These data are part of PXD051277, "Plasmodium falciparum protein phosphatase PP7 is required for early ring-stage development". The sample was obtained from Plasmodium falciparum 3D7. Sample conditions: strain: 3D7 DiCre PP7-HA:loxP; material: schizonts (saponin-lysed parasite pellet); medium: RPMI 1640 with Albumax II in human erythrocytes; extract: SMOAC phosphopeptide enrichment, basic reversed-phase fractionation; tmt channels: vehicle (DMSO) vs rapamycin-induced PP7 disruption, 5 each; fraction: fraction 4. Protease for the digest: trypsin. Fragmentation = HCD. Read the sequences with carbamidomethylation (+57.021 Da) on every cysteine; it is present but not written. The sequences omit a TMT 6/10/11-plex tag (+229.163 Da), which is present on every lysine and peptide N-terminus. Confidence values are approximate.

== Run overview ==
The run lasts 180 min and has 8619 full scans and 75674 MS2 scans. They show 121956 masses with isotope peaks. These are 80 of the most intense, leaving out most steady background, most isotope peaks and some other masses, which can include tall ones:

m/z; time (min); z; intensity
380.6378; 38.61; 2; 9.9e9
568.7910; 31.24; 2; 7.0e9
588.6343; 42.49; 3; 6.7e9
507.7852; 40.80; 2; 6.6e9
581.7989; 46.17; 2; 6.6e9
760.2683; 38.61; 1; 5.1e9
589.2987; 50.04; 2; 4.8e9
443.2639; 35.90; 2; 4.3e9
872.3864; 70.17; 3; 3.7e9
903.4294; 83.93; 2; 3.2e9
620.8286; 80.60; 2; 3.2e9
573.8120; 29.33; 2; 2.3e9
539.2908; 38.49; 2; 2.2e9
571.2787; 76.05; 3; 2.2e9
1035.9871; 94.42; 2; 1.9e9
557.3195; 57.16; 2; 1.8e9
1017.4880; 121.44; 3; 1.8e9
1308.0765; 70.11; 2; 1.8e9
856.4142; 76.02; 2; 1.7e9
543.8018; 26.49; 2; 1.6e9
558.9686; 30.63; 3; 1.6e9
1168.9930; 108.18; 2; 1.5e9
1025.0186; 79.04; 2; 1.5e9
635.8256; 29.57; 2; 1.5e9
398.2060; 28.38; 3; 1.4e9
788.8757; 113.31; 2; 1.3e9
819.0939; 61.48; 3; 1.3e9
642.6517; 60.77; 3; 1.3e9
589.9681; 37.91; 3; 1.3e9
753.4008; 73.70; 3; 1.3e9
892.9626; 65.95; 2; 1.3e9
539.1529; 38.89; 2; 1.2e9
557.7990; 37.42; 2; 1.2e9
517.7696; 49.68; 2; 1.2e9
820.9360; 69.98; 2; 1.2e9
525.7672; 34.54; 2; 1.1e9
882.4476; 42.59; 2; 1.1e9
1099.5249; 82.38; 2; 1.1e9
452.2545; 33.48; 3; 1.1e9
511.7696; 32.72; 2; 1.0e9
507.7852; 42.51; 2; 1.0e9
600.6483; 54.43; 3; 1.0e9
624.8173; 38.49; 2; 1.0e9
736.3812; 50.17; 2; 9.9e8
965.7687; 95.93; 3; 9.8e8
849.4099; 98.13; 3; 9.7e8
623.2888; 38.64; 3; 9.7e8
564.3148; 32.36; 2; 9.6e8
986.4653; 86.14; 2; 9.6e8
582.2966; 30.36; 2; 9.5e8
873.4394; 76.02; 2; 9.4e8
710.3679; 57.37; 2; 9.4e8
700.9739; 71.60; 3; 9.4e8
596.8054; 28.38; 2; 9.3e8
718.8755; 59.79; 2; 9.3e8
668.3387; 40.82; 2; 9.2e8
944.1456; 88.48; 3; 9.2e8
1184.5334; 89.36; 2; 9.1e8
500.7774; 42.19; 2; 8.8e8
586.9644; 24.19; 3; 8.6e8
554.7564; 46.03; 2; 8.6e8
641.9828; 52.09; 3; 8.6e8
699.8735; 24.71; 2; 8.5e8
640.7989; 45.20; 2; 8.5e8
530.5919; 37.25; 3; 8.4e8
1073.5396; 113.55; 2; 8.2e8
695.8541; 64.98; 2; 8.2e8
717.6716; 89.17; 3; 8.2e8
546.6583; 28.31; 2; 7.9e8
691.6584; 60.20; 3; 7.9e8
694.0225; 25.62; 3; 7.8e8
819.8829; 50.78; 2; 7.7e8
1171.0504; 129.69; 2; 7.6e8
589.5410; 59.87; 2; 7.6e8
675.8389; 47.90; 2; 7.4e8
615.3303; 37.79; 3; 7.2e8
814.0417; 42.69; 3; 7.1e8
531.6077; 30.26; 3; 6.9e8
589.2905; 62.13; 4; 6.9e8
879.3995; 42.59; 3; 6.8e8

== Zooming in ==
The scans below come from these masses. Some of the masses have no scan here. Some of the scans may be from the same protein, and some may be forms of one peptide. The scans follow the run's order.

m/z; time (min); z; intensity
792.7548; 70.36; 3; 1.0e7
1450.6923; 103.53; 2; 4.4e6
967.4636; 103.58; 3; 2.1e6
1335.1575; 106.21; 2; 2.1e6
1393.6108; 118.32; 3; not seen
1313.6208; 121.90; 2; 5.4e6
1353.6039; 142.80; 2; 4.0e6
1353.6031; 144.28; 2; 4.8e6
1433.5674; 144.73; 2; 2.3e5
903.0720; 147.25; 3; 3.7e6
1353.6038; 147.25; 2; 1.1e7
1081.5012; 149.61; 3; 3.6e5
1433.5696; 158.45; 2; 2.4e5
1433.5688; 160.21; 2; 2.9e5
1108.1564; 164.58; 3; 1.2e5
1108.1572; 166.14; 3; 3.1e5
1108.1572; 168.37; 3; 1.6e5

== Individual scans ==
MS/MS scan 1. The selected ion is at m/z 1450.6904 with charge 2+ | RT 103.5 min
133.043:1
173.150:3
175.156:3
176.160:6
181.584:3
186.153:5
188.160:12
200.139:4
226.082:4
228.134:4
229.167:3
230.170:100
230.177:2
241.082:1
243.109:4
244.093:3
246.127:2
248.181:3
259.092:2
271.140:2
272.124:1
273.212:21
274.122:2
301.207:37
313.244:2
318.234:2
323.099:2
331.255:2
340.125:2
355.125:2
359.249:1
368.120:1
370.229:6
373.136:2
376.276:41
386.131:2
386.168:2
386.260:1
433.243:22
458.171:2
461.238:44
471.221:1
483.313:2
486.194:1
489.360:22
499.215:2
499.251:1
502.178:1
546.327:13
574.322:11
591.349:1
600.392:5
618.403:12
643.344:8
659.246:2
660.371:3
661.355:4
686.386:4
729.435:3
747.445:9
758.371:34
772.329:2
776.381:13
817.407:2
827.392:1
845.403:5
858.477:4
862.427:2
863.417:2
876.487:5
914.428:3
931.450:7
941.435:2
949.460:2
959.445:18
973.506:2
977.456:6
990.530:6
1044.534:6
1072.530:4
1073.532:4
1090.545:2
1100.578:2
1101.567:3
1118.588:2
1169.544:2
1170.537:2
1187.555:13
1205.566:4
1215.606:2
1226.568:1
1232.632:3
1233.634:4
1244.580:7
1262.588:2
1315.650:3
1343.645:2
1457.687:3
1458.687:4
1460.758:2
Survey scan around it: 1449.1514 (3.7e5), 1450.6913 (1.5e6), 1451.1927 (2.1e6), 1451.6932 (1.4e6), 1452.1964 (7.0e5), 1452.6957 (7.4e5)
Possible identities:
  ACLSDS[Phospho]NIDGVNINQNEEELK (prob. 99%)
Source protein: Uncharacterized protein (PF3D7_0822900, Q8IB63)
Identified fragments: imm. C(cam) 133.043, internal NI-CO 200.139, internal NE-H2O 226.082, internal NI 228.134, intact tag 230.170, internal EE-H2O 241.082, internal NQ 243.109, internal NE 244.093, internal CL-CO 246.127, internal EE 259.092, internal GVN 271.140, internal DGV 272.124, a1 273.212, internal CL 274.122, b1 301.207, internal NEE-H2O 355.125, y1-NH3 359.249, internal NEE 373.136, y1 376.276, internal DGVN 386.168, a2 433.243, b2 461.238, internal NQNE 486.194, y2 489.360, internal NEEE 502.178, a3 546.327, b3 574.322, y3-H2O 600.392, y3 618.403, b4-H2O 643.344, b4 661.355, y4-H2O 729.435, y4 747.445, b5-H2O 758.371, b5 776.381, b6-H3PO4 845.403, y5-H2O 858.477, y5 876.487, b7-H3PO4 959.445, y6-NH3 973.506, y6 990.530, b8-H3PO4 1072.530, b8-H3PO4 isotope 1073.532, y7-H2O 1100.578, y7-NH3 1101.567, y7 1118.588, b9-H3PO4 1187.555, y8-NH3 1215.606, y8 1232.632, y8 isotope 1233.634, b10-H3PO4 1244.580, b11-H3PO4 1343.645, b12-H3PO4 1457.687, b12-H3PO4 isotope 1458.687

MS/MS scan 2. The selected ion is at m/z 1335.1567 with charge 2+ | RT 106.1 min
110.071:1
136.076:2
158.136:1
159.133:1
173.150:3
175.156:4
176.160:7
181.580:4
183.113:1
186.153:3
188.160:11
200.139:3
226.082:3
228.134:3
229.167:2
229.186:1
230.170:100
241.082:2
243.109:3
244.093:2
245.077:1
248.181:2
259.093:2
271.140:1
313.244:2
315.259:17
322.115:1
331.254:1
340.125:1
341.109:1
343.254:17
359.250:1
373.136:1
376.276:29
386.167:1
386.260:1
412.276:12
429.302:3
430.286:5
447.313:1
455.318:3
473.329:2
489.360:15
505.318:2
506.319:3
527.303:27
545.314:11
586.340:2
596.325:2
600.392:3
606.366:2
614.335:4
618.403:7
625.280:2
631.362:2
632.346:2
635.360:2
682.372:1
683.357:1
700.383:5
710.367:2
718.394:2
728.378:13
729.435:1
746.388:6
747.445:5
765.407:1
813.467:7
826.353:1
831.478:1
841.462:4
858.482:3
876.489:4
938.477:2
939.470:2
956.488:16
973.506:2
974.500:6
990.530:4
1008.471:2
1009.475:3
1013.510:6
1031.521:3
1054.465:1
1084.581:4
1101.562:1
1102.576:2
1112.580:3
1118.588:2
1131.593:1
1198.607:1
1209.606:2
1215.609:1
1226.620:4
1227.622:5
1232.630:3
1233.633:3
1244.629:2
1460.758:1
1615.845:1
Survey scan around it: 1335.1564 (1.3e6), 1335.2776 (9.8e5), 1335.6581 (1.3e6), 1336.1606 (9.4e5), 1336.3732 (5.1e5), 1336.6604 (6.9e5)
Compared with scan 1, this peptide measures about 231.07 Da lighter. Recurring here: that scan's y1, y2, y3, y4, y5, y6, y7 and y8. Shifted by that mass: scan 1's b3 to 343.254 (b1 here), b4 to 430.286 (b2 here), b5 to 545.314 (b3 here).
Possible identities:
  LSDS[Phospho]NIDGVNINQNEEELK (prob. 80%)
  LS[Phospho]DSNIDGVNINQNEEELK (prob. 20%)
Localization is not certain.
Source protein: Uncharacterized protein (PF3D7_0822900, Q8IB63)
Identified fragments (top candidate): internal NI-CO 200.139, internal NE-H2O 226.082, internal NI 228.134, intact tag 230.170, internal EE-H2O 241.082, internal NQ 243.109, internal NE 244.093, internal EE 259.093, internal GVN 271.140, a1 315.259, b1 343.254, y1-NH3 359.250, internal NEE 373.136, y1 376.276, internal DGVN 386.167, b2-H2O 412.276, b2 430.286, y2 489.360, b3-H2O 527.303, b3 545.314, y3-H2O 600.392, b4-H3PO4 614.335, y3 618.403, b5-H3PO4 728.378, y4-H2O 729.435, y4 747.445, b5 826.353, b6-H3PO4 841.462, y5-H2O 858.482, y5 876.489, b7-H3PO4 956.488, y6-NH3 973.506, y6 990.530, b8-H3PO4 1013.510, b7 1054.465, y7-NH3 1101.562, b9-H3PO4 1112.580, y7 1118.588, y8-NH3 1215.609, b10-H3PO4 1226.620, b10-H3PO4 isotope 1227.622, y8 1232.630, y8 isotope 1233.633, y12 1615.845

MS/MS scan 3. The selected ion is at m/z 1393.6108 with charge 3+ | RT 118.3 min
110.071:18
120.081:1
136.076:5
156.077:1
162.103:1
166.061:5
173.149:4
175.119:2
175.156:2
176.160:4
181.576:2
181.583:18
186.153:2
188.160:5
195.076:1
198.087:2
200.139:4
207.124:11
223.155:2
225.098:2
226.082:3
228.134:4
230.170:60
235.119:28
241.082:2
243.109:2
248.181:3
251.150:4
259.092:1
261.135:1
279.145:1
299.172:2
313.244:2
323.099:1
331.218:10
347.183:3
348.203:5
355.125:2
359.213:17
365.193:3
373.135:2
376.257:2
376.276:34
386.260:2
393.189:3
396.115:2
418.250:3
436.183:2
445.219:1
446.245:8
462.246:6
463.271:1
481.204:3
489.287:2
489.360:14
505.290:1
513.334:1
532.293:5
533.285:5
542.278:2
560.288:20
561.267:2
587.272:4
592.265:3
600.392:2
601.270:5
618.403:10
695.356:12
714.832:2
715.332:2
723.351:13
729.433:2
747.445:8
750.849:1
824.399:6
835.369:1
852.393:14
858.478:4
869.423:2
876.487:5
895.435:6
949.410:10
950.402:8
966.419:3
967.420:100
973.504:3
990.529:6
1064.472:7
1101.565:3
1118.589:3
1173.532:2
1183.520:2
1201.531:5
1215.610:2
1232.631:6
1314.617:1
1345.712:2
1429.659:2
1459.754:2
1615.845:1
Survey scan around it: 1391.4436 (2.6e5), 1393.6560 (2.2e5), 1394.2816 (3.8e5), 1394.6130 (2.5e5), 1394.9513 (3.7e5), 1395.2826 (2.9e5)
Against scan 1, the neutral mass is about 1278.44 Da heavier. The peaks in common include that scan's y1, y2, y3, y4, y5, y6, y7 and y8.
Possible identities:
  ESNYEDPHLNACLS[Phospho]DS[Phospho]NIDGVNINQNEEELK (prob. 99%)
Source protein: Uncharacterized protein (PF3D7_0822900, Q8IB63)
Identified fragments: imm. H 110.071, imm. Y 136.076, internal LN-CO 200.139, internal PH-CO 207.124, internal HL-CO 223.155, internal LN 228.134, intact tag 230.170, internal PH 235.119, internal EE-H2O 241.082, internal NQ 243.109, internal HL 251.150, internal EE 259.092, internal LNA 299.172, a1 331.218, internal PHL 348.203, internal NEE-H2O 355.125, b1 359.213, internal HLN 365.193, internal NEE 373.135, y1 376.276, internal LS[Phospho]D 396.115, a2 418.250, b2 446.245, internal PHLN 462.246, y2 489.360, a3 532.293, internal PHLNA 533.285, b3-H2O 542.278, b3 560.288, b8-H2O(2+) 592.265, y3-H2O 600.392, b8(2+) 601.270, y3 618.403, a4 695.356, b10(2+) 714.832, b10(2+) isotope 715.332, b4 723.351, y4-H2O 729.433, y4 747.445, a5 824.399, b5-NH3 835.369, b5 852.393, y5-H2O 858.478, y5 876.487, b6-H2O 949.410, b6-NH3 950.402, b6 967.420, y6-NH3 973.504, y6 990.529, b7 1064.472, y7-NH3 1101.565, y7 1118.589, a8 1173.532, b8-H2O 1183.520, b8 1201.531, y8-NH3 1215.610, y8 1232.631, b9 1314.617, y9 1345.712, y10 1459.754, y12 1615.845

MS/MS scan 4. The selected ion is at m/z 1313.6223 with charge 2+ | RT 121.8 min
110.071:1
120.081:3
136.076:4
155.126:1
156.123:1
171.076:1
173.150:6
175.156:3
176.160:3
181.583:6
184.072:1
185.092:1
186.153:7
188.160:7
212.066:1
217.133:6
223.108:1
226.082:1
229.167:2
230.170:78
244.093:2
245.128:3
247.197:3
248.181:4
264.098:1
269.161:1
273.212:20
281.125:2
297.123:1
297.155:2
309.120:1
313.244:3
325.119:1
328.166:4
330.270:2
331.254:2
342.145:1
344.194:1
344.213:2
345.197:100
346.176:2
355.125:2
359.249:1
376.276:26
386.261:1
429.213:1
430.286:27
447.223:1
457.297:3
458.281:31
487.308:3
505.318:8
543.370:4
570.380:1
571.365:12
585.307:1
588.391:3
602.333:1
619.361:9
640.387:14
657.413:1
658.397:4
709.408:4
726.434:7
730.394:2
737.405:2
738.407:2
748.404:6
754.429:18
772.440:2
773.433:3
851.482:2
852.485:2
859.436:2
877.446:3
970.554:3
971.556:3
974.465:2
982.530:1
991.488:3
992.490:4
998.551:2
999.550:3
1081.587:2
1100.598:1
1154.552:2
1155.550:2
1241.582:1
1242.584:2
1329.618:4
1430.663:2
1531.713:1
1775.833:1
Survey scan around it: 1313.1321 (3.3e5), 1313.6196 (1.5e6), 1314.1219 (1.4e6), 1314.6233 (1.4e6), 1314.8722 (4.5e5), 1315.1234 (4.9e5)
Possible identities:
  DILSNPFT[Phospho]TSSYNEENEK (prob. 35%)
  DILSNPFTT[Phospho]SSYNEENEK (prob. 25%)
  DILSNPFTTS[Phospho]SYNEENEK (prob. 25%)
  DILS[Phospho]NPFTTSSYNEENEK (prob. 10%)
Localization is not certain.
Source protein: Uncharacterized protein (PF3D7_0822900, Q8IB63)
Identified fragments (top candidate): imm. F 120.081, imm. Y 136.076, internal PF-CO 217.133, internal NE-H2O 226.082, intact tag 230.170, internal NE 244.093, internal PF 245.128, b1 345.197, y1-NH3 359.249, y1 376.276, a2 430.286, b2 458.281, y2-H2O 487.308, y2 505.318, a3 543.370, b3 571.365, y3-NH3 602.333, y3 619.361, b4-H2O 640.387, b4 658.397, y4-H2O 730.394, y4 748.404, b5-H2O 754.429, b5 772.440, b6-H2O 851.482, b6-H2O isotope 852.485, y5-H2O 859.436, y5 877.446, y6-NH3 974.465, y6 991.488, b7-H2O 998.551, y7 1154.552, y7 isotope 1155.550, y8 1241.582, y8 isotope 1242.584

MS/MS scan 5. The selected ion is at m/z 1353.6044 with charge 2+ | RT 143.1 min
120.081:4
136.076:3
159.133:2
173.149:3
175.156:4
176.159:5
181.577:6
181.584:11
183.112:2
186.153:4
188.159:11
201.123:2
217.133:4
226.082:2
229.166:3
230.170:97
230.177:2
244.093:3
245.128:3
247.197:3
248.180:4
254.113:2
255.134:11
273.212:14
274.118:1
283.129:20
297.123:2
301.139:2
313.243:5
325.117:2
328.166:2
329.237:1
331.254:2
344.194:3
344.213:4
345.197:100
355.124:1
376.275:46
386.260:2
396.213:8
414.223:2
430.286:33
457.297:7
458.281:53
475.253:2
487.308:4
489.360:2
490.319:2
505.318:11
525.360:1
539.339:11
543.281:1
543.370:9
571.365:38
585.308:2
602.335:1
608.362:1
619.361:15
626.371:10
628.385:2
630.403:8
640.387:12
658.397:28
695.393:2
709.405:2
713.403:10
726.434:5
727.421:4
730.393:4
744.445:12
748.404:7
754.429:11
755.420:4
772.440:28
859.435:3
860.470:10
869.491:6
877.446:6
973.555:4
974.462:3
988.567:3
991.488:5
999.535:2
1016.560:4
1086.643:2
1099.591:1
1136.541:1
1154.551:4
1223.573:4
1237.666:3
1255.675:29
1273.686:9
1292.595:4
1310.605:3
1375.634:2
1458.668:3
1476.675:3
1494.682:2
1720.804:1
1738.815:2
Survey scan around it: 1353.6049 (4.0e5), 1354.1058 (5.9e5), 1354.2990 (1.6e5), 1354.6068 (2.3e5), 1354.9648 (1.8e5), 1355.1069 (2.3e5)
Possible identities:
  DILSNPFT[Phospho]TSS[Phospho]YNEENEK (prob. 50%)
  DILSNPFT[Phospho]TS[Phospho]SYNEENEK (prob. 15%)
  DILSNPFTT[Phospho]SS[Phospho]YNEENEK (prob. 15%)
  DILSNPFTT[Phospho]S[Phospho]SYNEENEK (prob. 5%)
Localization is not certain.
Source protein: Uncharacterized protein (PF3D7_0822900, Q8IB63)
Identified fragments (top candidate): imm. F 120.081, imm. Y 136.076, internal LS-H2O 183.112, internal LS 201.123, internal PF-CO 217.133, internal NE-H2O 226.082, intact tag 230.170, internal NE 244.093, internal PF 245.128, b1 345.197, y1 376.275, a2 430.286, b2 458.281, y2-H2O 487.308, y2 505.318, a3 543.370, b3 571.365, y3-NH3 602.335, y3 619.361, a4 630.403, b4-H2O 640.387, b4 658.397, y4-H2O 730.393, a5 744.445, y4 748.404, b5-H2O 754.429, b5-NH3 755.420, b5 772.440, y5-H2O 859.435, b6 869.491, y5 877.446, y6-NH3 974.462, a7 988.567, y6 991.488, b7-NH3 999.535, b7 1016.560, b8-H3PO4 1099.591, y7-H2O 1136.541, y7 1154.551, y8-H3PO4 1223.573, y9-H3PO4 1310.605

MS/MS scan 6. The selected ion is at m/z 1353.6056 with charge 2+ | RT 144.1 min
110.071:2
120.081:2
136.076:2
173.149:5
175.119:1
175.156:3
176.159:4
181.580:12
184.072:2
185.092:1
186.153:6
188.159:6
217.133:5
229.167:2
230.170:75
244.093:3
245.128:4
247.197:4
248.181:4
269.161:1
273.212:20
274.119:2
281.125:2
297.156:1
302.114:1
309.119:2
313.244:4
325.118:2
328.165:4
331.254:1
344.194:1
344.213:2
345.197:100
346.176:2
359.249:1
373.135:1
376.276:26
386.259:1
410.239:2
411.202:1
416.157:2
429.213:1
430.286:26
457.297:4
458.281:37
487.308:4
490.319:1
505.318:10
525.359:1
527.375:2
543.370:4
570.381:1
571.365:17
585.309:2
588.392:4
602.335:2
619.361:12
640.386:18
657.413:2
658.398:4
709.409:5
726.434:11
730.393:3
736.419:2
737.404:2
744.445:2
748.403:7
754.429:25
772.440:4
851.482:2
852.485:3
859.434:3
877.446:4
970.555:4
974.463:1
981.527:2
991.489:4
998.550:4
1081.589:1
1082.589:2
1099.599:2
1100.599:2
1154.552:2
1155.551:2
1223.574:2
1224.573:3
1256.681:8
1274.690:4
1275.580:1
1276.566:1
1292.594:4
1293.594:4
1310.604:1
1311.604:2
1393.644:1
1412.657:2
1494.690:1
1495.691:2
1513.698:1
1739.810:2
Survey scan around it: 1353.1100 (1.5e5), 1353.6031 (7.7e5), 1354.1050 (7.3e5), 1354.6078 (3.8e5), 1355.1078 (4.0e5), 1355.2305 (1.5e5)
Possible identities:
  DILSNPFT[Phospho]TSS[Phospho]YNEENEK (prob. 40%)
  DILSNPFTT[Phospho]SS[Phospho]YNEENEK (prob. 15%)
  DILSNPFT[Phospho]TS[Phospho]SYNEENEK (prob. 15%)
  DILSNPFTT[Phospho]S[Phospho]SYNEENEK (prob. 10%)
Localization is not certain.
Source protein: Uncharacterized protein (PF3D7_0822900, Q8IB63), if the peptide is right
Identified fragments (top candidate): imm. F 120.081, imm. Y 136.076, internal PF-CO 217.133, intact tag 230.170, internal NE 244.093, internal PF 245.128, b1 345.197, y1-NH3 359.249, internal NEE 373.135, y1 376.276, a2 430.286, b2 458.281, y2-H2O 487.308, y2 505.318, a3 543.370, b3 571.365, y3-NH3 602.335, y3 619.361, b4-H2O 640.386, b4 658.398, y4-H2O 730.393, a5 744.445, y4 748.403, b5-H2O 754.429, b5 772.440, b6-H2O 851.482, b6-H2O isotope 852.485, y5-H2O 859.434, y5 877.446, y6-NH3 974.463, y6 991.489, b7-H2O 998.550, b8-H3PO4 1099.599, b8-H3PO4 isotope 1100.599, y7 1154.552, y7 isotope 1155.551, y8-H3PO4 1223.574, y8-H3PO4 isotope 1224.573, y9-H3PO4 1310.604, y9-H3PO4 isotope 1311.604

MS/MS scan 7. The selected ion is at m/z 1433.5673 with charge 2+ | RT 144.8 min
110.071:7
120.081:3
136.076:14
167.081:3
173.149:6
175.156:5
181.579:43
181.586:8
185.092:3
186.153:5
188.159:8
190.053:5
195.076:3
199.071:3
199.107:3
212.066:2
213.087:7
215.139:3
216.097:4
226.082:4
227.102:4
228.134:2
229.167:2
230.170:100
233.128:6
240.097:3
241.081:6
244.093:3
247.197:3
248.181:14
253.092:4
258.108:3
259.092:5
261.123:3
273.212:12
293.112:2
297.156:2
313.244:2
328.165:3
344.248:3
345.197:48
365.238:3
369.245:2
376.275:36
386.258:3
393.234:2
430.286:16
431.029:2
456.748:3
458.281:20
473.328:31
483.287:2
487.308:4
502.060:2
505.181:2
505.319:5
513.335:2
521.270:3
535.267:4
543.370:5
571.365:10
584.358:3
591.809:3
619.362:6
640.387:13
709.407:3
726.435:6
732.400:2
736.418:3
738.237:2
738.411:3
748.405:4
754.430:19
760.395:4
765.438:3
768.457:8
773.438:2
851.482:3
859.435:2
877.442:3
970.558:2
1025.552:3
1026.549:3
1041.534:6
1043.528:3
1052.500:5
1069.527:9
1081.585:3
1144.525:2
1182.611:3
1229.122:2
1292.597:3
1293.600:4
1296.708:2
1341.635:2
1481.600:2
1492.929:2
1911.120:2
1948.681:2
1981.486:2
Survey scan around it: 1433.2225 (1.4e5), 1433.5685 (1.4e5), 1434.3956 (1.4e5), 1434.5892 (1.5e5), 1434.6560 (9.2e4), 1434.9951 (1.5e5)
Possible identities:
  DILS[Phospho]NPFT[Phospho]TS[Phospho]S[Phospho]YNEENEK (prob. 15%)
  DILS[Phospho]NPFT[Phospho]T[Phospho]SS[Phospho]YNEENEK (prob. 15%)
  DILS[Phospho]NPFTT[Phospho]S[Phospho]S[Phospho]YNEENEK (prob. 15%)
  DILS[Phospho]NPFTTS[Phospho]S[Phospho]Y[Phospho]NEENEK (prob. 10%)
Localization is not certain.
Source protein: Uncharacterized protein (PF3D7_0822900, Q8IB63), if the peptide is right
Identified fragments (top candidate): imm. F 120.081, imm. Y 136.076, intact tag 230.170, b1 345.197, y1 376.275, a2 430.286, b2 458.281, y2-H2O 487.308, y2 505.319, a3 543.370, b3 571.365, y3 619.362, b4-H3PO4 640.387, y4 748.405, b5-H3PO4 754.430, b6-H3PO4 851.482, y5-H2O 859.435, y5 877.442

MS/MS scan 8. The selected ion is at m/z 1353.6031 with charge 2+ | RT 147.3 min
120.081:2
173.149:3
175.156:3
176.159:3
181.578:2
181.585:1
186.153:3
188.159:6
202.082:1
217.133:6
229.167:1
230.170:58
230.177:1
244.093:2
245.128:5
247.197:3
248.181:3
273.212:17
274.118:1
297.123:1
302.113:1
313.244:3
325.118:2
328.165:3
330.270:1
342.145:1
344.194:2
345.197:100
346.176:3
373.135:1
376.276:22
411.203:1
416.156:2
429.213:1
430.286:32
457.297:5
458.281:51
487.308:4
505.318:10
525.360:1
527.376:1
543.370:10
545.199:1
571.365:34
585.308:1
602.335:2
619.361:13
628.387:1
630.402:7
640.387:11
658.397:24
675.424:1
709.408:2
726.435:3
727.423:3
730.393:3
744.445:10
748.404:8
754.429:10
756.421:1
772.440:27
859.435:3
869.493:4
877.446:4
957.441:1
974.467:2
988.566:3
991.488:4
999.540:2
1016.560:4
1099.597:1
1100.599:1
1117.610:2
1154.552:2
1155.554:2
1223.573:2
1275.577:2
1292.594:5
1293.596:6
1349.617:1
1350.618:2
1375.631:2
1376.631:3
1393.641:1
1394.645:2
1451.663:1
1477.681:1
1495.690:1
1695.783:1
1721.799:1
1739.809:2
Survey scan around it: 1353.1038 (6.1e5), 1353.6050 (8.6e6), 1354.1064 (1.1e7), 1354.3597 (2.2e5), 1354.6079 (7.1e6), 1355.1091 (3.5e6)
Possible identities:
  DILSNPFTTS[Phospho]S[Phospho]YNEENEK (prob. 50%)
  DILSNPFTT[Phospho]SS[Phospho]YNEENEK (prob. 30%)
  DILSNPFTT[Phospho]S[Phospho]SYNEENEK (prob. 15%)
Localization is not certain.
Source protein: Uncharacterized protein (PF3D7_0822900, Q8IB63)
Identified fragments (top candidate): imm. F 120.081, internal SN 202.082, internal PF-CO 217.133, intact tag 230.170, internal NE 244.093, internal PF 245.128, internal PFT-H2O 328.165, b1 345.197, internal PFT 346.176, internal NEE 373.135, y1 376.276, a2 430.286, b2 458.281, y2-H2O 487.308, y2 505.318, a3 543.370, b3 571.365, y3-NH3 602.335, y3 619.361, a4 630.402, b4-H2O 640.387, b4 658.397, y4-H2O 730.393, a5 744.445, y4 748.404, b5-H2O 754.429, b5 772.440, y5-H2O 859.435, b6 869.493, y5 877.446, y6-NH3 974.467, a7 988.566, y6 991.488, b7-NH3 999.540, b7 1016.560, b8-H2O 1099.597, b8-H2O isotope 1100.599, b8 1117.610, y7 1154.552, y7 isotope 1155.554, y8-H3PO4 1223.573

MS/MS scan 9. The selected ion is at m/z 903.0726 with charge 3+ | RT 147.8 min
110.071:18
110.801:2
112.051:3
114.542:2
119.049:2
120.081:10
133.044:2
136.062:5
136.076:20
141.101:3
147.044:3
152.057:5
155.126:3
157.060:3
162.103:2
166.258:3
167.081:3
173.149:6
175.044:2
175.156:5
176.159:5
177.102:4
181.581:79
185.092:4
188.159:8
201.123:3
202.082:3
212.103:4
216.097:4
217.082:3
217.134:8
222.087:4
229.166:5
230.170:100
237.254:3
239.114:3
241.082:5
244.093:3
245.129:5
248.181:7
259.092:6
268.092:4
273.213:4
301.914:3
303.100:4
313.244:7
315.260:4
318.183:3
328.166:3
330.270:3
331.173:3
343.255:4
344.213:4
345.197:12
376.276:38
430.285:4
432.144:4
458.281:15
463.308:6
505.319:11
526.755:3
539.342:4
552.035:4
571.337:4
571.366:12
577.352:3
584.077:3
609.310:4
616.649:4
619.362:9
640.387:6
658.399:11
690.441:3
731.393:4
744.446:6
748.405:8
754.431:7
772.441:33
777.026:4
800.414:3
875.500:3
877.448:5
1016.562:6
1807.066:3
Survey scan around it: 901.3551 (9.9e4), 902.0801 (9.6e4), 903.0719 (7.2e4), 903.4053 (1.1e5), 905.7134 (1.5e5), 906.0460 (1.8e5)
Possible identities:
  DILSNPFTTS[Phospho]S[Phospho]YNEENEK isolated at M+1 (prob. 15%)
  DILSNPFTT[Phospho]SS[Phospho]YNEENEK isolated at M+1 (prob. 15%)
  DILSNPFT[Phospho]TSS[Phospho]YNEENEK isolated at M+1 (prob. 15%)
  DILSNPFTT[Phospho]S[Phospho]SYNEENEK isolated at M+1 (prob. 10%)
Localization is not certain.
Source protein: Uncharacterized protein (PF3D7_0822900, Q8IB63), if the peptide is right
Identified fragments (top candidate): imm. F 120.081, imm. Y 136.076, intact tag 230.170, b1 345.197, y1 376.276, a2 430.285, b2 458.281, y2 505.319, b3 571.366, y3 619.362, b4-H2O 640.387, b4 658.399, a5 744.446, y4 748.405, b5-H2O 754.431, b5 772.441, y5 877.448, b7 1016.562

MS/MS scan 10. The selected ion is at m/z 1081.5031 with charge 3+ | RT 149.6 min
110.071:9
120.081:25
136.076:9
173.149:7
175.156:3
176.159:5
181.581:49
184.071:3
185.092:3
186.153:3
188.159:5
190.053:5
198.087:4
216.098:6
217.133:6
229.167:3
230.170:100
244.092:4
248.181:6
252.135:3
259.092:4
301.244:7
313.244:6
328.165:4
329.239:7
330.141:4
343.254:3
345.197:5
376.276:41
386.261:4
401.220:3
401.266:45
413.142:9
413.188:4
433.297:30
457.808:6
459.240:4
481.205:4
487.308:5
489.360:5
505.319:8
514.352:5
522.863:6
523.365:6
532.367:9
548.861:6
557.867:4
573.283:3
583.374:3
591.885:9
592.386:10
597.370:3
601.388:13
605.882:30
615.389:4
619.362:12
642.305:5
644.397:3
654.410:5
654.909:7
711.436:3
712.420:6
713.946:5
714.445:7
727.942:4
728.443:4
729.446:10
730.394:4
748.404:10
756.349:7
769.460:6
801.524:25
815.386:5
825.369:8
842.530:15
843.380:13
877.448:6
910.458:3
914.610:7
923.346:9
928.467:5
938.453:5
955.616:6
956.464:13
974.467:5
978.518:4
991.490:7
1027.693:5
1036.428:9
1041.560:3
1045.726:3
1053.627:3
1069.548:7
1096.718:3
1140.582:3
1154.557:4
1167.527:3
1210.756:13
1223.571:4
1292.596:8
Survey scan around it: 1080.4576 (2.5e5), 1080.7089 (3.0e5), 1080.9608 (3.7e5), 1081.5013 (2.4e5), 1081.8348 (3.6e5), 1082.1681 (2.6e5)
Possible identities:
  VKDILS[Phospho]NPFTTS[Phospho]S[Phospho]YNEENEK (prob. 40%)
  VKDILS[Phospho]NPFT[Phospho]TSS[Phospho]YNEENEK (prob. 20%)
  VKDILS[Phospho]NPFTT[Phospho]SS[Phospho]YNEENEK (prob. 20%)
  VKDILS[Phospho]NPFTT[Phospho]S[Phospho]SYNEENEK (prob. 5%)
Localization is not certain.
Source protein: Uncharacterized protein (PF3D7_0822900, Q8IB63)
Identified fragments (top candidate): imm. F 120.081, imm. Y 136.076, intact tag 230.170, a1 301.244, b1 329.239, y1 376.276, b3(2+) 401.266, b4(2+) 457.808, y2-H2O 487.308, y2 505.319, b5(2+) 514.352, b6-H3PO4(2+) 548.861, b7-H3PO4(2+) 605.882, y3 619.362, b8-H3PO4(2+) 654.410, b8-H3PO4(2+) isotope 654.909, b9-H3PO4(2+) 727.942, b9-H3PO4(2+) isotope 728.443, y4-H2O 730.394, y4 748.404, b3 801.524, y5 877.448, b4 914.610, y6-NH3 974.467, y6 991.490, b5 1027.693, b6-H3PO4 1096.718, y7 1154.557, b7-H3PO4 1210.756, y8-H3PO4 1223.571

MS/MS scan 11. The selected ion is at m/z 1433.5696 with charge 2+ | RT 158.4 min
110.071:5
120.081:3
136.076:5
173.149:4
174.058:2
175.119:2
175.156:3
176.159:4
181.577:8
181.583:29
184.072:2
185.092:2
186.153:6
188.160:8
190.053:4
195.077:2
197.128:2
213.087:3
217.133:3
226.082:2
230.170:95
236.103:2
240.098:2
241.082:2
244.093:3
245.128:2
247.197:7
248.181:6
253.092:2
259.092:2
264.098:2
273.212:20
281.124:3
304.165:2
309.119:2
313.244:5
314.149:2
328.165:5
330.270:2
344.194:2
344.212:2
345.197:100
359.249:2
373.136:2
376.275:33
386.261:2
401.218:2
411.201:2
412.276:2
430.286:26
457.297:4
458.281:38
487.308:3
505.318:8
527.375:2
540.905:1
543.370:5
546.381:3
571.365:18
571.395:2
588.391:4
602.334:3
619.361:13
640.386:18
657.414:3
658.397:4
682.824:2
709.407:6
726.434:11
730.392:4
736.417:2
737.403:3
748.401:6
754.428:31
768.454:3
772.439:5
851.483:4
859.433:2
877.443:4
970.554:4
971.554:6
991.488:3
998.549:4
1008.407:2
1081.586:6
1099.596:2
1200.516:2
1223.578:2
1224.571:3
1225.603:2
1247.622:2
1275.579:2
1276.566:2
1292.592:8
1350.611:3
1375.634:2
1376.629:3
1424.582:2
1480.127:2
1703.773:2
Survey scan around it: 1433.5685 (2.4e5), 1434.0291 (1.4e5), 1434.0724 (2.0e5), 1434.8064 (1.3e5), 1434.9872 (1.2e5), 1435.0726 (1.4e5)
Possible identities:
  DILSNPFT[Phospho]T[Phospho]S[Phospho]S[Phospho]YNEENEK (prob. 60%)
Source protein: Uncharacterized protein (PF3D7_0822900, Q8IB63), if the peptide is right
Identified fragments: imm. F 120.081, imm. Y 136.076, internal PF-CO 217.133, internal NE-H2O 226.082, intact tag 230.170, internal EE-H2O 241.082, internal NE 244.093, internal PF 245.128, internal EE 259.092, b1 345.197, y1-NH3 359.249, internal NEE 373.136, y1 376.275, a2 430.286, b2 458.281, y2-H2O 487.308, y2 505.318, a3 543.370, b3 571.365, y3-NH3 602.334, y3 619.361, b4-H2O 640.386, b4 658.397, y4-H2O 730.392, y4 748.401, b5-H2O 754.428, b5 772.439, b6-H2O 851.483, y5-H2O 859.433, y5 877.443, y6 991.488, b7-H2O 998.549, b8-H3PO4 1099.596, y8-H3PO4 1223.578

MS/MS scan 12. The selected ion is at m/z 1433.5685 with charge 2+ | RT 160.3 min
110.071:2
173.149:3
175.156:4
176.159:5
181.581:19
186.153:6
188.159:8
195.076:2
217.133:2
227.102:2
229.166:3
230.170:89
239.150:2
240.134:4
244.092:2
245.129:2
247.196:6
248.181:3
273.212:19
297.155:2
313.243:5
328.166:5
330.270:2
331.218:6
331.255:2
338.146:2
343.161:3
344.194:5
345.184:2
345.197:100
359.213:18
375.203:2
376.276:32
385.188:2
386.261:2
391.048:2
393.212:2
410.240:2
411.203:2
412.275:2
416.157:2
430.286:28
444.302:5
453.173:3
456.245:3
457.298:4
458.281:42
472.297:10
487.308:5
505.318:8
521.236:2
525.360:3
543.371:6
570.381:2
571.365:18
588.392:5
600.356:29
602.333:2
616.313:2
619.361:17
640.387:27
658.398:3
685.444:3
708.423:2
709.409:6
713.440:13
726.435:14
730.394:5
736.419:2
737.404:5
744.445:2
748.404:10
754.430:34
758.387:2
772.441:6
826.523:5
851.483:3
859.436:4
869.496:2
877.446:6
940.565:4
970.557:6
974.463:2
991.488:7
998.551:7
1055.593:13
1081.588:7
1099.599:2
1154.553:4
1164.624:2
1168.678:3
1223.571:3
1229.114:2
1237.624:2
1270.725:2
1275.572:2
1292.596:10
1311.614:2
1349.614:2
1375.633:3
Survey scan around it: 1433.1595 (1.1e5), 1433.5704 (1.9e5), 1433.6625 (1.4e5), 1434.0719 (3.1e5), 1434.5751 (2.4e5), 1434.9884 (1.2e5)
Possible identities:
  DILSNPFT[Phospho]T[Phospho]S[Phospho]S[Phospho]YNEENEK (prob. 80%)
Source protein: Uncharacterized protein (PF3D7_0822900, Q8IB63), if the peptide is right
Identified fragments: internal PF-CO 217.133, intact tag 230.170, internal NE 244.092, internal PF 245.129, b1 345.197, y1 376.276, a2 430.286, b2 458.281, y2-H2O 487.308, y2 505.318, a3 543.371, b3 571.365, y3-NH3 602.333, y3 619.361, b4-H2O 640.387, b4 658.398, y4-H2O 730.394, a5 744.445, y4 748.404, b5-H2O 754.430, b5 772.441, b6-H2O 851.483, y5-H2O 859.436, b6 869.496, y5 877.446, y6-NH3 974.463, y6 991.488, b7-H2O 998.551, b8-H3PO4 1099.599, y7 1154.553, y8-H3PO4 1223.571

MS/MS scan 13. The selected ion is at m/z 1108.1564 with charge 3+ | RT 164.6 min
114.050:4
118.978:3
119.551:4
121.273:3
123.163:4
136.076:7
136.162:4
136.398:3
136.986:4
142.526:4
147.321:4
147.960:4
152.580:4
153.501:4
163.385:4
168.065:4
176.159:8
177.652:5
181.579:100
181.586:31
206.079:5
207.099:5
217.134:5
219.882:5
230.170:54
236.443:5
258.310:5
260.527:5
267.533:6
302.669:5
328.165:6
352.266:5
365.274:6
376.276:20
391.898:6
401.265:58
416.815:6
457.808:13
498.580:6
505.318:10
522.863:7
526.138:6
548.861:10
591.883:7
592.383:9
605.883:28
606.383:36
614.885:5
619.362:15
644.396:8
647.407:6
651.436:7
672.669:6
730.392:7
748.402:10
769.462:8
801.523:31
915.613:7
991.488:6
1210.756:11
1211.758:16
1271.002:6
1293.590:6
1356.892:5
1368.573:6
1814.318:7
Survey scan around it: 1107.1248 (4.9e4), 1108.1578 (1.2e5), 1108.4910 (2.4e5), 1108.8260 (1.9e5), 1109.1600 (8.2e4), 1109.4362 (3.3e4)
Possible identities:
  VKDILS[Phospho]NPFT[Phospho]TS[Phospho]S[Phospho]YNEENEK (prob. 10%)
  VKDILS[Phospho]NPFTT[Phospho]S[Phospho]S[Phospho]YNEENEK (prob. 10%)
  VKDILS[Phospho]NPFTTS[Phospho]S[Phospho]Y[Phospho]NEENEK (prob. 10%)
  VKDILS[Phospho]NPFT[Phospho]T[Phospho]S[Phospho]SYNEENEK (prob. 10%)
Localization is not certain.
Source protein: Uncharacterized protein (PF3D7_0822900, Q8IB63), if the peptide is right
Identified fragments (top candidate): imm. Y 136.076, intact tag 230.170, y1 376.276, b3(2+) 401.265, b4(2+) 457.808, y2 505.318, b6-H3PO4(2+) 548.861, b7-H3PO4(2+) 605.883, b7-H3PO4(2+) isotope 606.383, y3 619.362, y4-H2O 730.392, y4 748.402, b3 801.523, y6 991.488, b7-H3PO4 1210.756, b7-H3PO4 isotope 1211.758

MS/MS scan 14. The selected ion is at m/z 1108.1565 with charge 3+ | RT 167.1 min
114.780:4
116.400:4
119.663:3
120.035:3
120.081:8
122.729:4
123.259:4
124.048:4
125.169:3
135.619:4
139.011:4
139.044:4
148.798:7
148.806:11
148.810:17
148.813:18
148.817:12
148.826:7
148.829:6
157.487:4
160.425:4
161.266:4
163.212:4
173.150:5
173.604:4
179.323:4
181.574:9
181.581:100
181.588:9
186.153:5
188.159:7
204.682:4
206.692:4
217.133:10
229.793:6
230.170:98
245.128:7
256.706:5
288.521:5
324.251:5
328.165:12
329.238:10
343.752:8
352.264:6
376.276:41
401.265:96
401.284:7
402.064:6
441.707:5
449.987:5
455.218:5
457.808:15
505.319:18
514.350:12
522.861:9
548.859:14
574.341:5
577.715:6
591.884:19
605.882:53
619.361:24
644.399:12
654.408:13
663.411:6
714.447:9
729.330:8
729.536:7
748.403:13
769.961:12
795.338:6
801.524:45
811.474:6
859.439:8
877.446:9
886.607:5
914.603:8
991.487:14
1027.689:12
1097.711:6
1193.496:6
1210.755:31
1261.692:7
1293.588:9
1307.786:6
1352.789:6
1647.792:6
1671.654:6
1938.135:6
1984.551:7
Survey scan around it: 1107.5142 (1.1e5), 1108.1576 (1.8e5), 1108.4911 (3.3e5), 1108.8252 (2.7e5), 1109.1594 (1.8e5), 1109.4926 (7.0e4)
Possible identities:
  VKDILS[Phospho]NPFTT[Phospho]S[Phospho]S[Phospho]YNEENEK (prob. 15%)
  VKDILS[Phospho]NPFT[Phospho]TS[Phospho]S[Phospho]YNEENEK (prob. 15%)
  VKDILS[Phospho]NPFT[Phospho]T[Phospho]S[Phospho]SYNEENEK (prob. 10%)
  VKDILS[Phospho]NPFT[Phospho]T[Phospho]SS[Phospho]YNEENEK (prob. 10%)
Localization is not certain.
Source protein: Uncharacterized protein (PF3D7_0822900, Q8IB63), if the peptide is right
Identified fragments (top candidate): imm. F 120.081, internal PF-CO 217.133, intact tag 230.170, internal PF 245.128, b1 329.238, b2(2+) 343.752, y1 376.276, b3(2+) 401.265, b4(2+) 457.808, y2 505.319, b5(2+) 514.350, b6-H3PO4(2+) 548.859, b7-H3PO4(2+) 605.882, y3 619.361, b8-H3PO4(2+) 654.408, y4 748.403, b3 801.524, y5-H2O 859.439, y5 877.446, a4 886.607, b4 914.603, y6 991.487, b5 1027.689, b7-H3PO4 1210.755

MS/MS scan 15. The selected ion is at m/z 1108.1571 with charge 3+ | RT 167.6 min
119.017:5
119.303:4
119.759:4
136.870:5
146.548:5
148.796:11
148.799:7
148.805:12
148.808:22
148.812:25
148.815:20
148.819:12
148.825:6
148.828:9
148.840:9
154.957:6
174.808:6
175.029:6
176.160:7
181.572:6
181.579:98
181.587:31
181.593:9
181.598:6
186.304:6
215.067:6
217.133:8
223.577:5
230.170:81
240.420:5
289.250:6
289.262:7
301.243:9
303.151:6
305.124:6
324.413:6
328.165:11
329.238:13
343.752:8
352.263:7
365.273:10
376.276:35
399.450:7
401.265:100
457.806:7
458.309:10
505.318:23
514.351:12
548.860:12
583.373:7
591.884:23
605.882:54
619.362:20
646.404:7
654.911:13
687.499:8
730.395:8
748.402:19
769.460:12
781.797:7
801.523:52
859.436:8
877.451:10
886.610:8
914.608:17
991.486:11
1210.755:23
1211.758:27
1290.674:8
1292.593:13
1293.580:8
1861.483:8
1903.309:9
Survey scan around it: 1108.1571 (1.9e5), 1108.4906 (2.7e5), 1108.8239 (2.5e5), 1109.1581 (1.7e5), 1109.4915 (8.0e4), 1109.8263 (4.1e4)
Possible identities:
  VKDILS[Phospho]NPFTT[Phospho]S[Phospho]S[Phospho]YNEENEK (prob. 15%)
  VKDILS[Phospho]NPFT[Phospho]TS[Phospho]S[Phospho]YNEENEK (prob. 15%)
  VKDILS[Phospho]NPFT[Phospho]T[Phospho]S[Phospho]SYNEENEK (prob. 10%)
  VKDILS[Phospho]NPFTTS[Phospho]S[Phospho]Y[Phospho]NEENEK (prob. 10%)
Localization is not certain.
Source protein: Uncharacterized protein (PF3D7_0822900, Q8IB63), if the peptide is right
Identified fragments (top candidate): intact tag 230.170, a1 301.243, b1 329.238, b2(2+) 343.752, y1 376.276, b3(2+) 401.265, b4(2+) 457.806, y2 505.318, b5(2+) 514.351, b6-H3PO4(2+) 548.860, b7-H3PO4(2+) 605.882, y3 619.362, y4-H2O 730.395, y4 748.402, b3 801.523, y5-H2O 859.436, y5 877.451, a4 886.610, b4 914.608, y6 991.486, b7-H3PO4 1210.755, b7-H3PO4 isotope 1211.758

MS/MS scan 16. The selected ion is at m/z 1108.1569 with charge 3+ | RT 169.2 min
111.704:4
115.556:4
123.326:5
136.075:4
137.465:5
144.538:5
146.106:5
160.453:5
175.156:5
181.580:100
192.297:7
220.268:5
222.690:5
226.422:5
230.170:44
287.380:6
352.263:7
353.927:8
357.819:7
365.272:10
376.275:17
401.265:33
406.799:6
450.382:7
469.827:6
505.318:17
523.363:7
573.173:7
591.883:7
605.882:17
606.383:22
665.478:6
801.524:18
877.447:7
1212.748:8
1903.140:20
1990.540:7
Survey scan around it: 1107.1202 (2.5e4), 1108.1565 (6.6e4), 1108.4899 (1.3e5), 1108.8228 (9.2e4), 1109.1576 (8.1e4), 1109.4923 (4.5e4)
Possible identities:
  VKDILS[Phospho]NPFTT[Phospho]S[Phospho]S[Phospho]YNEENEK (prob. 15%)
  VKDILS[Phospho]NPFT[Phospho]TS[Phospho]S[Phospho]YNEENEK (prob. 15%)
  VKDILS[Phospho]NPFT[Phospho]T[Phospho]SS[Phospho]YNEENEK (prob. 10%)
  VKDILS[Phospho]NPFT[Phospho]T[Phospho]S[Phospho]SYNEENEK (prob. 10%)
Localization is not certain.
Source protein: Uncharacterized protein (PF3D7_0822900, Q8IB63), if the peptide is right
Identified fragments (top candidate): imm. Y 136.075, intact tag 230.170, y1 376.275, b3(2+) 401.265, y2 505.318, b7-H3PO4(2+) 605.882, b7-H3PO4(2+) isotope 606.383, b3 801.524, y5 877.447

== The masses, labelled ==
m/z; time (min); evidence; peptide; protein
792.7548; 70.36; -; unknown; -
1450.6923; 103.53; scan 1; ACLSDS[Phospho]NIDGVNINQNEEELK; Uncharacterized protein (Q8IB63)
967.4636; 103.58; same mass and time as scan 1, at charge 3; ACLSDS[Phospho]NIDGVNINQNEEELK; Uncharacterized protein (Q8IB63)
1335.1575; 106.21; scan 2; LSDS[Phospho]NIDGVNINQNEEELK (site uncertain); Uncharacterized protein (Q8IB63)
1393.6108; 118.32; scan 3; ESNYEDPHLNACLS[Phospho]DS[Phospho]NIDGVNINQNEEELK; Uncharacterized protein (Q8IB63)
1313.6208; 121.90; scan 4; DILSNPFT[Phospho]TSSYNEENEK (site uncertain); Uncharacterized protein (Q8IB63)
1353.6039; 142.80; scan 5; DILSNPFT[Phospho]TSS[Phospho]YNEENEK (site uncertain); Uncharacterized protein (Q8IB63)
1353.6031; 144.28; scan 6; DILSNPFT[Phospho]TSS[Phospho]YNEENEK (only a guess); Uncharacterized protein (Q8IB63), if the peptide is right
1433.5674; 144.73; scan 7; DILS[Phospho]NPFT[Phospho]TS[Phospho]S[Phospho]YNEENEK (only a guess); Uncharacterized protein (Q8IB63), if the peptide is right
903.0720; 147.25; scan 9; DILSNPFTTS[Phospho]S[Phospho]YNEENEK isolated at M+1 (only a guess); Uncharacterized protein (Q8IB63), if the peptide is right
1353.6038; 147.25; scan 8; DILSNPFTTS[Phospho]S[Phospho]YNEENEK (site uncertain); Uncharacterized protein (Q8IB63)
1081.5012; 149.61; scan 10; VKDILS[Phospho]NPFTTS[Phospho]S[Phospho]YNEENEK (site uncertain); Uncharacterized protein (Q8IB63)
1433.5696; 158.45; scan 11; DILSNPFT[Phospho]T[Phospho]S[Phospho]S[Phospho]YNEENEK (uncertain); Uncharacterized protein (Q8IB63), if the peptide is right
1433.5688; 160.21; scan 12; DILSNPFT[Phospho]T[Phospho]S[Phospho]S[Phospho]YNEENEK (uncertain); Uncharacterized protein (Q8IB63), if the peptide is right
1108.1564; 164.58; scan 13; VKDILS[Phospho]NPFT[Phospho]TS[Phospho]S[Phospho]YNEENEK (only a guess); Uncharacterized protein (Q8IB63), if the peptide is right
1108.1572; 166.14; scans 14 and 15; VKDILS[Phospho]NPFTT[Phospho]S[Phospho]S[Phospho]YNEENEK (only a guess); Uncharacterized protein (Q8IB63), if the peptide is right
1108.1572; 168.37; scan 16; VKDILS[Phospho]NPFTT[Phospho]S[Phospho]S[Phospho]YNEENEK (only a guess); Uncharacterized protein (Q8IB63), if the peptide is right

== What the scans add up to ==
- Scans 1, 2, 3, 4, 5, 8 and 10: 5 peptides of Uncharacterized protein (PF3D7_0822900, Q8IB63). These scans cover residues 439-489 of its 1176 residues. Scans 6, 7, 9, 11, 12, 13, 14, 15 and 16 may belong here too.